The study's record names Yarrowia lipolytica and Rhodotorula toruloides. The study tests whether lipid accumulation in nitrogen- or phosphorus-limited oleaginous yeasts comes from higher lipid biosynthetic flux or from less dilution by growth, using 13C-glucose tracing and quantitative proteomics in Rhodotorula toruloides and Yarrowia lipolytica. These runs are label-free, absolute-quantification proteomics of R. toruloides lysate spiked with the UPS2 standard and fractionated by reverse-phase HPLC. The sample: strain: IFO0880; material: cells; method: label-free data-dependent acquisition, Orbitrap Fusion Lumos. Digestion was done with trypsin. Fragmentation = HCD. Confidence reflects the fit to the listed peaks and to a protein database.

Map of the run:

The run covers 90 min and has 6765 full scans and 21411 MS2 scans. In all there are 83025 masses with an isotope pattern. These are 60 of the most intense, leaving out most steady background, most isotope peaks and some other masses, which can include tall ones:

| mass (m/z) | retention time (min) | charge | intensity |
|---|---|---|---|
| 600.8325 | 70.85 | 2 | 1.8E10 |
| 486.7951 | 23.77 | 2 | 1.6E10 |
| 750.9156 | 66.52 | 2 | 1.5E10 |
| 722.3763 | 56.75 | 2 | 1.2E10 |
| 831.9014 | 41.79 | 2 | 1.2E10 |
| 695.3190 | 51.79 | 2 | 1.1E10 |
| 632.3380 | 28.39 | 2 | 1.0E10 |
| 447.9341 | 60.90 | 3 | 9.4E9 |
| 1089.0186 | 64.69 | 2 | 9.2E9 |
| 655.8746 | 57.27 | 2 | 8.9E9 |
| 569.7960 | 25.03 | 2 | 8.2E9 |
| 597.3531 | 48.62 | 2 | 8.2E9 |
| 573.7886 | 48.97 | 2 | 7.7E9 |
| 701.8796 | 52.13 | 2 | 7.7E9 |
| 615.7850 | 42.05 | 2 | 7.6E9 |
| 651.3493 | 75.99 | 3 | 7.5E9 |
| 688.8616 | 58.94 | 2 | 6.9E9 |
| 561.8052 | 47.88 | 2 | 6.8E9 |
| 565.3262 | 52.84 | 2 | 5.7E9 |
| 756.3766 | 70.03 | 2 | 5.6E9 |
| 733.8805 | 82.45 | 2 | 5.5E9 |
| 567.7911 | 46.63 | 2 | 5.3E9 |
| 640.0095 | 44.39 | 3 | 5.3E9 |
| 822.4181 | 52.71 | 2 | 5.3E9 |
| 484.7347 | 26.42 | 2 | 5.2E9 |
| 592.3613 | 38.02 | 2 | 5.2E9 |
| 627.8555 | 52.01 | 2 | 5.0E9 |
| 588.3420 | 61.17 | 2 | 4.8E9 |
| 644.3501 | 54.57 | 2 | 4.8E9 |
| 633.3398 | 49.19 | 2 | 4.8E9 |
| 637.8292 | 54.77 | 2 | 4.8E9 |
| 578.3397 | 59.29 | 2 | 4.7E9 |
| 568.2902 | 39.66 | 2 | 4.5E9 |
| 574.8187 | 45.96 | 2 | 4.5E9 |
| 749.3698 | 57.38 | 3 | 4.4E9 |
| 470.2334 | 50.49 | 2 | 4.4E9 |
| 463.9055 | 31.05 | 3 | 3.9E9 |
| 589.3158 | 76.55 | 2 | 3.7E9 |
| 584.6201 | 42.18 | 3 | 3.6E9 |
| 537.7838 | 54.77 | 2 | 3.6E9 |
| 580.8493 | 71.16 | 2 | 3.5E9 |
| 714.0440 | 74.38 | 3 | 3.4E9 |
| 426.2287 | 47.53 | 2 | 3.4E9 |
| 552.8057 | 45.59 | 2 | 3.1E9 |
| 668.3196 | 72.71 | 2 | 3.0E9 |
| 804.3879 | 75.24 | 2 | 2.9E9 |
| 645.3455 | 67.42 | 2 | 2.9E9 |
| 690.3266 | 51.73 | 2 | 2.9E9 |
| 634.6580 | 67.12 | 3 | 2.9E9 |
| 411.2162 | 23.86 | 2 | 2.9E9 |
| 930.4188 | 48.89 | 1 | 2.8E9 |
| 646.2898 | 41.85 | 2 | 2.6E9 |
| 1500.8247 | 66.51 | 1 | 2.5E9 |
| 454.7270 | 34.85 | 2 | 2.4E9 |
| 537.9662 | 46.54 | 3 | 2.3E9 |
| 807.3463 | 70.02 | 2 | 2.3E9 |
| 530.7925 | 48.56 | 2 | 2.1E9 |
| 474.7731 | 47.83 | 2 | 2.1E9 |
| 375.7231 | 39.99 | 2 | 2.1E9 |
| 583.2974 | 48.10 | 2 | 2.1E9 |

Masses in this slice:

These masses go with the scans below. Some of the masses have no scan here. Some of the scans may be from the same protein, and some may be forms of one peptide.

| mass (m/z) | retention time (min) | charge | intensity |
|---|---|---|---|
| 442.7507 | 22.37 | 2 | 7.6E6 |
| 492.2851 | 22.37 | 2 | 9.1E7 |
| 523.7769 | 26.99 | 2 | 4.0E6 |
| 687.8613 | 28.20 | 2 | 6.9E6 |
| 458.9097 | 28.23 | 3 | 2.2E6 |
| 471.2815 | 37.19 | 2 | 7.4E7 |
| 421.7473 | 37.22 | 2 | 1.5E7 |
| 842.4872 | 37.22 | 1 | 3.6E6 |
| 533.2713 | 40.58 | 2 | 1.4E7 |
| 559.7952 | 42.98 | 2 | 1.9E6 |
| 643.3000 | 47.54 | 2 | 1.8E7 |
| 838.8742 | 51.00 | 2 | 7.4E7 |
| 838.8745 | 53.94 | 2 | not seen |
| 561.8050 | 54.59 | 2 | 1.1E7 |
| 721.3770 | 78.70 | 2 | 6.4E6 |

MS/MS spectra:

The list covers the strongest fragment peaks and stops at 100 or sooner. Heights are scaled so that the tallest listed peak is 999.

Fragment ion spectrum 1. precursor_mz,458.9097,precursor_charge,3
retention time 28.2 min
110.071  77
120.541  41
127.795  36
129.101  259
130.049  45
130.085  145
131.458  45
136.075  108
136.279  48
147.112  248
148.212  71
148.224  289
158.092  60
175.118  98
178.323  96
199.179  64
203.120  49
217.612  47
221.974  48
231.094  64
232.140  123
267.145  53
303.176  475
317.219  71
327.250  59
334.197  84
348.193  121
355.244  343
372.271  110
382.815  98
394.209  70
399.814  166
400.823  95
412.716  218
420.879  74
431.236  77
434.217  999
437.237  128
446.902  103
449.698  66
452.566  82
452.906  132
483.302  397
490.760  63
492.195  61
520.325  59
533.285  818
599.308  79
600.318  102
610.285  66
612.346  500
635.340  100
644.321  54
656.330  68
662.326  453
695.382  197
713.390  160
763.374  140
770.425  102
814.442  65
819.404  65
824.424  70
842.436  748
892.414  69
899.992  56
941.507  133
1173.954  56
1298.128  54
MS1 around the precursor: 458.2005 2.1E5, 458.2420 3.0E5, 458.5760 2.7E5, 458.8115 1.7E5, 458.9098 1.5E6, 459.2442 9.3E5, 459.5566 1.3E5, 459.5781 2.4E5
Interpretation: RVVQETEVMAGR [very high, 99%]
Protein: Uncharacterized protein (FGENESH: predicted gene_4.187, A0A0K3CDC8)
Peak identities: y1-NH3 = 158.092, y1 = 175.118, y4 2+ = 217.612, int ET = 231.094, y2 = 232.140, y5 2+ = 267.145, y3 = 303.176, a3 = 327.250, b6-H2O 2+ = 348.193, b3 = 355.244, b7-H2O 2+ = 412.716, y4 = 434.217, prec-H2O 3+ = 452.906, b4 = 483.302, y5 = 533.285, b5 = 612.346, y6-H2O = 644.321, y6 = 662.326, b6-H2O = 695.382, b6 = 713.390, y7 = 763.374, a7 = 814.442, b7-H2O = 824.424, b7 = 842.436, y8 = 892.414, b8 = 941.507

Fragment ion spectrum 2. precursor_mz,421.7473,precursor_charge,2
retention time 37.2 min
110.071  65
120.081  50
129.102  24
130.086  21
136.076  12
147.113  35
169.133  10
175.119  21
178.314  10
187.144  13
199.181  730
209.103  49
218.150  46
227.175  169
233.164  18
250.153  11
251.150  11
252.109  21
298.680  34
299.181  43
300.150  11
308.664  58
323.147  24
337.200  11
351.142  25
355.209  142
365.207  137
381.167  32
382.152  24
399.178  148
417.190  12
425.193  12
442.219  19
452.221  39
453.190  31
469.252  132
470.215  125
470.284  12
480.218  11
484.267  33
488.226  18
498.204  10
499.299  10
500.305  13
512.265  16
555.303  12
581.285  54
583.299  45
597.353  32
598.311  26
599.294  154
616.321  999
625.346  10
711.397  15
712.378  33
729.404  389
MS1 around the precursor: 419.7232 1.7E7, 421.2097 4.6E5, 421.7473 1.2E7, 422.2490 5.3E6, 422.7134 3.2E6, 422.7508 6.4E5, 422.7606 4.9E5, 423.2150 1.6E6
Interpretation: LLFNHAK [very high, 99%]
Protein: Deoxyuridine 5'-triphosphate nucleotidohydrolase (FGENESH: predicted gene_1.30, A0A0K3C3K0)
Peak identities: immonium H = 110.071, immonium F = 120.081, y1-H2O = 129.102, y1-NH3 = 130.086, y1 = 147.113, a2 = 199.181, int HA = 209.103, y2 = 218.150, b2 = 227.175, int NH = 252.109, y5-NH3 2+ = 300.150, y5 2+ = 308.664, int NHA = 323.147, y3-H2O = 337.200, y3 = 355.209, y6 2+ = 365.207, int FNH = 399.178, y4-NH3 = 452.221, y4 = 469.252, int FNHA = 470.215, int LFNH = 512.265, a5 = 597.353, y5-NH3 = 599.294, y5 = 616.321, b5 = 625.346, y6-NH3 = 712.378, y6 = 729.404

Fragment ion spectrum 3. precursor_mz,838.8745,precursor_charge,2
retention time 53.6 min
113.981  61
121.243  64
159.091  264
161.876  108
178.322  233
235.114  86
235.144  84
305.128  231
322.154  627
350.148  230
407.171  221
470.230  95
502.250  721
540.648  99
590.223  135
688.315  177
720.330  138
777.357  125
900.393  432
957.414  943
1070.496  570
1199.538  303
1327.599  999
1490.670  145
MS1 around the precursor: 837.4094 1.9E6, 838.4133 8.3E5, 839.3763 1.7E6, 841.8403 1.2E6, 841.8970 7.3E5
Interpretation: WYGAELGPDGEPEEK [very high, 99%]
Protein: Chorismate mutase (AAT19DRAFT_9704, A0A2T0A0R8)
Peak identities: immonium W = 159.091, a2 = 322.154, b2 = 350.148, b3 = 407.171, y4 = 502.250, y6 = 688.315, b6 = 720.330, b7 = 777.357, y8 = 900.393, y9 = 957.414, y10 = 1070.496, y11 = 1199.538, y13 = 1327.599, y14 = 1490.670

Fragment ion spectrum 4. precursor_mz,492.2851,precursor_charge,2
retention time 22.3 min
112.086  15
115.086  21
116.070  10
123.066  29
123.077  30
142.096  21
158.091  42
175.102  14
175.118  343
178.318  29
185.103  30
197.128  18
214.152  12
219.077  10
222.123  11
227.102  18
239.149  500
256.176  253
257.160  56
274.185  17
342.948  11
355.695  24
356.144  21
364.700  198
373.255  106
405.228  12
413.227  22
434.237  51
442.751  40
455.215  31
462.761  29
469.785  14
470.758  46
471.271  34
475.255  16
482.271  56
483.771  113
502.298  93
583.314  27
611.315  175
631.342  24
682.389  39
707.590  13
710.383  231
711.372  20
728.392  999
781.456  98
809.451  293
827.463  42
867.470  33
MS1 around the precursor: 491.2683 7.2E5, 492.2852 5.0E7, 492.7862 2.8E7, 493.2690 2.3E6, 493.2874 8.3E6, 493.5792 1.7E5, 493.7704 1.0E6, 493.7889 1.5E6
Interpretation: VRPEEVVR [very high, 99%]
Protein: Chorismate mutase (AAT19DRAFT_9704, A0A2T0A0R8)
Peak identities: immonium R-NH3 = 112.086, y1-NH3 = 158.091, y1 = 175.118, int PE = 227.102, b2-NH3 = 239.149, b2 = 256.176, y2-NH3 = 257.160, y2 = 274.185, b6 2+ = 355.695, int PEE = 356.144, y6 2+ = 364.700, y3 = 373.255, b7 2+ = 405.228, y7-NH3 2+ = 434.237, y7 2+ = 442.751, int PEEV = 455.215, b4 = 482.271, prec-NH3 2+ = 483.771, y4 = 502.298, b5 = 611.315, y5 = 631.342, a6 = 682.389, b6 = 710.383, y6-NH3 = 711.372, y6 = 728.392, a7 = 781.456, b7 = 809.451, y7-NH3 = 867.470

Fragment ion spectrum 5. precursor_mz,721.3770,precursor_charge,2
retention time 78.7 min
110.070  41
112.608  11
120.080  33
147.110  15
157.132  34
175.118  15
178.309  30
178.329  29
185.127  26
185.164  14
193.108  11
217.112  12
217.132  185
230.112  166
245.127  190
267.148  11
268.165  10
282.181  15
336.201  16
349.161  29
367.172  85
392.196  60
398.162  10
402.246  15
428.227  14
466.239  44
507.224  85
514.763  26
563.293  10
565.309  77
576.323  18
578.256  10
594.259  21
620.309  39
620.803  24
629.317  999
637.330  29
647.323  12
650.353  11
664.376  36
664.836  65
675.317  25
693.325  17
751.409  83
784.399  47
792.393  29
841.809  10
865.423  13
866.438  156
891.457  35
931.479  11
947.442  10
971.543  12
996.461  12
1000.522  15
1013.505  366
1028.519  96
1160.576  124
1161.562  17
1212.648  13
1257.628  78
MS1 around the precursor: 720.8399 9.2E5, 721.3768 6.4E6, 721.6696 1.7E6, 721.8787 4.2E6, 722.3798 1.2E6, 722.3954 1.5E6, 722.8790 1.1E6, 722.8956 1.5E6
Interpretation: LAPFFDSVVVHPN [very high, 99%]
Protein: Uncharacterized protein (FGENESH: predicted gene_4.187, A0A0K3CDC8)
Peak identities: immonium H = 110.070, immonium F = 120.080, a2 = 157.132, b2 = 185.127, int PF-CO = 217.132, y2 = 230.112, int PF = 245.127, b3 = 282.181, int VVH = 336.201, y3-H2O = 349.161, y3 = 367.172, int PFF = 392.196, y4 = 466.239, int PFFD = 507.224, y5 = 565.309, b5 = 576.323, int PFFDS = 594.259, y11-H2O 2+ = 620.309, y11-NH3 2+ = 620.803, y11 2+ = 629.317, y6 = 664.376, y12 2+ = 664.836, int PFFDSV = 693.325, y7 = 751.409, y8 = 866.438, y9 = 1013.505, y10 = 1160.576, b11 = 1212.648, y11 = 1257.628

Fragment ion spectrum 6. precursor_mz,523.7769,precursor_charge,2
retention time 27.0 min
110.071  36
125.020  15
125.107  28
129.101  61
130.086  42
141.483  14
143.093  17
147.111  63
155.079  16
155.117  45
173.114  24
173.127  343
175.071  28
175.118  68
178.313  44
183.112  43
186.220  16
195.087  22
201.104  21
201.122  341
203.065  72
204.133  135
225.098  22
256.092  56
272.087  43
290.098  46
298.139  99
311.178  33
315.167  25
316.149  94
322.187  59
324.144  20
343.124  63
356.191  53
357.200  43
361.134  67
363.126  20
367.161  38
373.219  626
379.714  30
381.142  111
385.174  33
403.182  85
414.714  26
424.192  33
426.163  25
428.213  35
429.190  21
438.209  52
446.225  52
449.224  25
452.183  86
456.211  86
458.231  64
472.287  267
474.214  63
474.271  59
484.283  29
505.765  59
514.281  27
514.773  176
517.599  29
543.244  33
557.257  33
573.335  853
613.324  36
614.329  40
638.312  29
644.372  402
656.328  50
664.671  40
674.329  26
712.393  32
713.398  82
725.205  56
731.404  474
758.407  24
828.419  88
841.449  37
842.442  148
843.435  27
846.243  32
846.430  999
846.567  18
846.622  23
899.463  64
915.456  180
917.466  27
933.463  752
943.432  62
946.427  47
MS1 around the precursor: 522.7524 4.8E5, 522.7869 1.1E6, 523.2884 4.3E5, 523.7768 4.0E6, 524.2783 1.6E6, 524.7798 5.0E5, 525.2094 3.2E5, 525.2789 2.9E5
Interpretation: LSDSATVPTR [very high, 99%]
Protein: Deoxyuridine 5'-triphosphate nucleotidohydrolase (FGENESH: predicted gene_1.30, A0A0K3C3K0)
Peak identities: a2 = 173.127, int SD-CO = 175.071, y1 = 175.118, b2-H2O = 183.112, b2 = 201.122, int SD = 203.065, int SDS-H2O = 272.087, int SDS = 290.098, b3-H2O = 298.139, b3 = 316.149, y3-NH3 = 356.191, y7-H2O 2+ = 357.200, int SDSA = 361.134, y3 = 373.219, b4-H2O = 385.174, b4 = 403.182, y8-H2O 2+ = 414.714, a5 = 446.225, b5-H2O = 456.211, y9-H2O 2+ = 458.231, y4 = 472.287, b5 = 474.214, prec-H2O 2+ = 514.773, b6-H2O = 557.257, y5 = 573.335, y6 = 644.372, b7-H2O = 656.328, b7 = 674.329, y7-H2O = 713.398, y7 = 731.404, y8-H2O = 828.419, y8 = 846.430, y9-H2O = 915.456, y9 = 933.463

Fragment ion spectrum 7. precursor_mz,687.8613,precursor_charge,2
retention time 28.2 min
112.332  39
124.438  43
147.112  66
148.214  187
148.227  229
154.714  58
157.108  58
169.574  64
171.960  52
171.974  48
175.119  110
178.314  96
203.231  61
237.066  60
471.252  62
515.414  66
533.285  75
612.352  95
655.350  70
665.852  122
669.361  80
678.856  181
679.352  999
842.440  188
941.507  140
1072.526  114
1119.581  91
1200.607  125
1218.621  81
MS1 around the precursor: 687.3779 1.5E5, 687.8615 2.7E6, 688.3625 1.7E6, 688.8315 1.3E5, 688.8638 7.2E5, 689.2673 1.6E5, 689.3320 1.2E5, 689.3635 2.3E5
The same neutral mass as scan 1, in a different charge state and at about the same time. Recurring here: that scan's b5, b7, b8, y1 and y5.
Interpretation: RVVQETEVMAGR [very high, 98%]
Protein: Uncharacterized protein (FGENESH: predicted gene_4.187, A0A0K3CDC8)
Peak identities: y1-H2O = 157.108, y1 = 175.119, b8 2+ = 471.252, y5 = 533.285, b5 = 612.352, prec-H2O 2+ = 678.856, prec-NH3 2+ = 679.352, b7 = 842.440, b8 = 941.507, b9 = 1072.526, b11 = 1200.607, y11 = 1218.621

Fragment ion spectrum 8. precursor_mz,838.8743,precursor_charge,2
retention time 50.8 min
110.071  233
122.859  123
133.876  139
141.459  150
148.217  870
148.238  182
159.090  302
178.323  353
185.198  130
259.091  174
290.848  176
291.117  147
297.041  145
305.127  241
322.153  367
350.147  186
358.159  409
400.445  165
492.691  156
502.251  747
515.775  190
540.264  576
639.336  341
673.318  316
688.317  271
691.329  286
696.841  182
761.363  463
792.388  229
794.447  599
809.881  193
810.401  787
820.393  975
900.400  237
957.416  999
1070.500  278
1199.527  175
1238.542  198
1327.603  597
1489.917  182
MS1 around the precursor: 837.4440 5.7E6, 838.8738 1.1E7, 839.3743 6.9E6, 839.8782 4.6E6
Same precursor as scan 3, but 3 min earlier. The peaks in common include scan 3's b2, y4, y6, y8, y9, y10, y11 and y13.
Interpretation: WYGAELGPDGEPEEK [very high, 99%]
Protein: Chorismate mutase (AAT19DRAFT_9704, A0A2T0A0R8)
Peak identities: immonium W = 159.090, a2 = 322.153, b2 = 350.147, y4 = 502.251, y6 = 688.317, y8 = 900.400, y9 = 957.416, y10 = 1070.500, y11 = 1199.527, y13 = 1327.603

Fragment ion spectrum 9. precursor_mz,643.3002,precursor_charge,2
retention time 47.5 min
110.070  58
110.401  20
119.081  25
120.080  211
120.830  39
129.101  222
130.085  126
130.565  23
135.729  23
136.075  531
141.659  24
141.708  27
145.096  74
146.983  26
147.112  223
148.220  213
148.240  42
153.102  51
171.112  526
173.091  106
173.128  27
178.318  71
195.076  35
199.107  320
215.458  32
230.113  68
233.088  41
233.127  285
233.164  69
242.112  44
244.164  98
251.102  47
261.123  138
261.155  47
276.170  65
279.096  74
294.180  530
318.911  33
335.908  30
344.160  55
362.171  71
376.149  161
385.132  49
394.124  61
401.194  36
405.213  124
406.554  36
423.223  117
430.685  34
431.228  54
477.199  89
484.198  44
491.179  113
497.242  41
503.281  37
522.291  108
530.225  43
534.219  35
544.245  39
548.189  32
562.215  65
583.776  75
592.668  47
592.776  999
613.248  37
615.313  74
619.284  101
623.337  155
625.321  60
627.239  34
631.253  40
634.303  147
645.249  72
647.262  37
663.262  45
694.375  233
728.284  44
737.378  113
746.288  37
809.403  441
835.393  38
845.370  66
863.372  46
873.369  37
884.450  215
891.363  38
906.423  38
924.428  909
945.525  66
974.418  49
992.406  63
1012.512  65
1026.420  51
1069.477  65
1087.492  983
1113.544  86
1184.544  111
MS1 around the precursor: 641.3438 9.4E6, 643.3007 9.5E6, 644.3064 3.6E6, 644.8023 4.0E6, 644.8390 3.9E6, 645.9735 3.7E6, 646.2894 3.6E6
Interpretation: TPYDDATVEFK [very high, 99%]
Protein: CCR4-NOT transcription complex subunit 4 (AAT19DRAFT_13089, A0A2T0ADJ2)
Peak identities: immonium F = 120.080, y1-H2O = 129.101, y1-NH3 = 130.085, immonium Y = 136.075, int AT-CO = 145.096, y1 = 147.112, a2 = 171.112, int AT = 173.091, b2 = 199.107, int PY-CO = 233.127, int YD-CO = 251.102, int PY = 261.123, y2-H2O = 276.170, int YD = 279.096, y2 = 294.180, b3-H2O = 344.160, b3 = 362.171, int PYD = 376.149, int YDD = 394.124, y3-H2O = 405.213, y3 = 423.223, b4 = 477.199, int PYDD = 491.179, y4 = 522.291, y9 2+ = 544.245, int PYDDA = 562.215, y10-H2O 2+ = 583.776, y10 2+ = 592.776, y5 = 623.337, prec-H2O 2+ = 634.303, b6-H2O = 645.249, b6 = 663.262, y6 = 694.375, b7-H2O = 746.288, y7 = 809.403, b8-H2O = 845.370, b8 = 863.372, y8-H2O = 906.423, y8 = 924.428, b9-H2O = 974.418, b9 = 992.406, y9-H2O = 1069.477, y9 = 1087.492, y10 = 1184.544

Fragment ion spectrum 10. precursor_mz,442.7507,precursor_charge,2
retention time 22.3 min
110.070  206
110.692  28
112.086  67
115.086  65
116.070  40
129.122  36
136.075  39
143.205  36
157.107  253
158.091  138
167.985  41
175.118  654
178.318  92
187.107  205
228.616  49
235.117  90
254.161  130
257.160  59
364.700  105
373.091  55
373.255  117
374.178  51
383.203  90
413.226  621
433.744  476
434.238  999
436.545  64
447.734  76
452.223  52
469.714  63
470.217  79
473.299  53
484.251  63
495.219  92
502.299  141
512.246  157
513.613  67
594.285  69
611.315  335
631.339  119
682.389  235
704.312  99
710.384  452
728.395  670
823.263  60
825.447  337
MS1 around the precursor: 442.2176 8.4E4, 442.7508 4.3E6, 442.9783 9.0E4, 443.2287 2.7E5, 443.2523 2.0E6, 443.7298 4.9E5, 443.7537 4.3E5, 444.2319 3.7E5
Against scan 4, this peptide measures about 99.07 Da lighter. The two peak together, so the shorter may have broken off the longer in the ion source. Recurring here: that scan's y1, y3, y4, y5, y6 and y6 2+. Shifted by that mass: that scan's b4 to 383.203 (b3 here), b5 to 512.246 (b4 here), b6 to 611.315 (b5 here), b7 to 710.384 (b6 here).
Interpretation: RPEEVVR [very high, 99%]
Protein: Chorismate mutase (AAT19DRAFT_9704, A0A2T0A0R8)
Peak identities: immonium R-NH3 = 112.086, y1-H2O = 157.107, y1-NH3 = 158.091, y1 = 175.118, b2 = 254.161, y2-NH3 = 257.160, y6 2+ = 364.700, y3 = 373.255, b3 = 383.203, prec-H2O 2+ = 433.744, prec-NH3 2+ = 434.238, a4 = 484.251, b4-NH3 = 495.219, y4 = 502.299, b4 = 512.246, b5-NH3 = 594.285, b5 = 611.315, y5 = 631.339, a6 = 682.389, b6 = 710.384, y6 = 728.395

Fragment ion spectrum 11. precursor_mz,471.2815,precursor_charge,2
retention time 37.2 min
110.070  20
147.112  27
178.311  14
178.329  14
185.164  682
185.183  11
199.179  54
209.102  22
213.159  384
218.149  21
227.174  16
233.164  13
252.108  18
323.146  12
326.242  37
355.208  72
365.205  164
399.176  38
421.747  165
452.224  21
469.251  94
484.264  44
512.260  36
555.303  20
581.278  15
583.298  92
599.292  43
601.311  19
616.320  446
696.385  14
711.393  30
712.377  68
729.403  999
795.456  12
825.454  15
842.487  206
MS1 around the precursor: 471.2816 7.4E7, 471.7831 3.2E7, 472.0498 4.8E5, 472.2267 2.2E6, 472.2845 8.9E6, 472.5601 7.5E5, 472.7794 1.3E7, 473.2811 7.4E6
Against scan 2, the neutral mass is about 99.07 Da heavier. The two peak together, so the shorter may have broken off the longer in the ion source. The peaks in common include scan 2's y1, y2, y3, y4, y5, y6 and y6 2+. Shifted by that mass: scan 2's b2 to 326.242 (b3 here).
Interpretation: VLLFNHAK [very high, 99%]
Protein: Deoxyuridine 5'-triphosphate nucleotidohydrolase (FGENESH: predicted gene_1.30, A0A0K3C3K0)
Peak identities: immonium H = 110.070, y1 = 147.112, a2 = 185.164, int LL-CO = 199.179, int HA = 209.102, b2 = 213.159, y2 = 218.149, int LL = 227.174, int NH = 252.108, int NHA = 323.146, b3 = 326.242, y3 = 355.208, y6 2+ = 365.205, int FNH = 399.176, y7 2+ = 421.747, y4-NH3 = 452.224, y4 = 469.251, int LFNH = 512.260, y5-NH3 = 599.292, y5 = 616.320, y6-NH3 = 712.377, y6 = 729.403, b7 = 795.456, y7-NH3 = 825.454, y7 = 842.487

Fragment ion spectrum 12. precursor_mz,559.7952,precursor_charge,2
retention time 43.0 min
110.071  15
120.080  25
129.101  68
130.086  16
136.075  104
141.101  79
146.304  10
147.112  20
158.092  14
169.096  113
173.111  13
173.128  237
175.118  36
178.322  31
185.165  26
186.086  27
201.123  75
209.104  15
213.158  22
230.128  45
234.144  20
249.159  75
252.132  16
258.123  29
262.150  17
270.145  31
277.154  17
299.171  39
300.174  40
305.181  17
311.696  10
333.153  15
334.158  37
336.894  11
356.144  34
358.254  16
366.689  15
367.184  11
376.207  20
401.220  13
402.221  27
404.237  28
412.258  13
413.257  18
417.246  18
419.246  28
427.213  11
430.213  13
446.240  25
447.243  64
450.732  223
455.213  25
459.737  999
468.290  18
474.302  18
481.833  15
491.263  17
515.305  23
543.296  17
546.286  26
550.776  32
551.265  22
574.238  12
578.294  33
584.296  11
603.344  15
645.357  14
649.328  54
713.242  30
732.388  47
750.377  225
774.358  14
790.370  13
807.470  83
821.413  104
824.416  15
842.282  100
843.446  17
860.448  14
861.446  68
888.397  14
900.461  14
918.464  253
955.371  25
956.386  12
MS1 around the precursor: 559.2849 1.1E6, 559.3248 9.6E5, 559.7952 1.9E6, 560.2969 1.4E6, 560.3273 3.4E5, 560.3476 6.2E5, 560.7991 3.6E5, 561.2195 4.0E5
Interpretation: SLPATASWASK [very high, 99%]
Protein: CCR4-NOT transcription complex subunit 4 (AAT19DRAFT_13089, A0A2T0ADJ2)
Peak identities: y1-H2O = 129.101, y1-NH3 = 130.086, int PA-CO = 141.101, y1 = 147.112, int PA = 169.096, a2 = 173.128, b2 = 201.123, int WA-CO = 230.128, y2 = 234.144, int PAT-H2O = 252.132, int WA = 258.123, int PAT = 270.145, y3 = 305.181, y7-H2O 2+ = 366.689, y9-H2O 2+ = 450.732, y9 2+ = 459.737, y4 = 491.263, y5 = 578.294, y6 = 649.328, y7 = 750.377, y8 = 821.413, y9-H2O = 900.461, y9 = 918.464

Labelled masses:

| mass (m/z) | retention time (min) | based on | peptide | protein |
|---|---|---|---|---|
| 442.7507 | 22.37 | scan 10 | RPEEVVR | Chorismate mutase (A0A2T0A0R8) |
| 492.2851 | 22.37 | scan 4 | VRPEEVVR | Chorismate mutase (A0A2T0A0R8) |
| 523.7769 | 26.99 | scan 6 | LSDSATVPTR | Deoxyuridine 5'-triphosphate nucleotidohydrolase (A0A0K3C3K0) |
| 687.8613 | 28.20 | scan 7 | RVVQETEVMAGR | Uncharacterized protein (A0A0K3CDC8) |
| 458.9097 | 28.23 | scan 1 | RVVQETEVMAGR | Uncharacterized protein (A0A0K3CDC8) |
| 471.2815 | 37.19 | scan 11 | VLLFNHAK | Deoxyuridine 5'-triphosphate nucleotidohydrolase (A0A0K3C3K0) |
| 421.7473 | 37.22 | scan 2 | LLFNHAK | Deoxyuridine 5'-triphosphate nucleotidohydrolase (A0A0K3C3K0) |
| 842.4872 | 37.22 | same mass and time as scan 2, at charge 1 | LLFNHAK | Deoxyuridine 5'-triphosphate nucleotidohydrolase (A0A0K3C3K0) |
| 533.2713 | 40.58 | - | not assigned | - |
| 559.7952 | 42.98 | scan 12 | SLPATASWASK | CCR4-NOT transcription complex subunit 4 (A0A2T0ADJ2) |
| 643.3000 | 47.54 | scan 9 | TPYDDATVEFK | CCR4-NOT transcription complex subunit 4 (A0A2T0ADJ2) |
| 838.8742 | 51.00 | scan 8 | WYGAELGPDGEPEEK | Chorismate mutase (A0A2T0A0R8) |
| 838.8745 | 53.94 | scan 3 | WYGAELGPDGEPEEK | Chorismate mutase (A0A2T0A0R8) |
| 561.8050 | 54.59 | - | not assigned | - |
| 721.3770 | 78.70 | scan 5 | LAPFFDSVVVHPN | Uncharacterized protein (A0A0K3CDC8) |

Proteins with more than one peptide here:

- Scans 1, 5 and 7: 2 peptides of Uncharacterized protein (FGENESH: predicted gene_4.187, A0A0K3CDC8). These scans cover residues 124-135 and 214-226 of its 334 residues.
- Scans 2, 6 and 11: 3 peptides of Deoxyuridine 5'-triphosphate nucleotidohydrolase (FGENESH: predicted gene_1.30, A0A0K3C3K0). These scans cover residues 99-108 and 182-189 of its 259 residues.
- Scans 3, 4, 8 and 10: 3 peptides of Chorismate mutase (AAT19DRAFT_9704, A0A2T0A0R8). These scans cover residues 223-237 and 242-249 of its 286 residues.
- Scans 9 and 12: 2 peptides of CCR4-NOT transcription complex subunit 4 (AAT19DRAFT_13089, A0A2T0ADJ2). These scans cover residues 240-250 and 449-459 of its 1042 residues.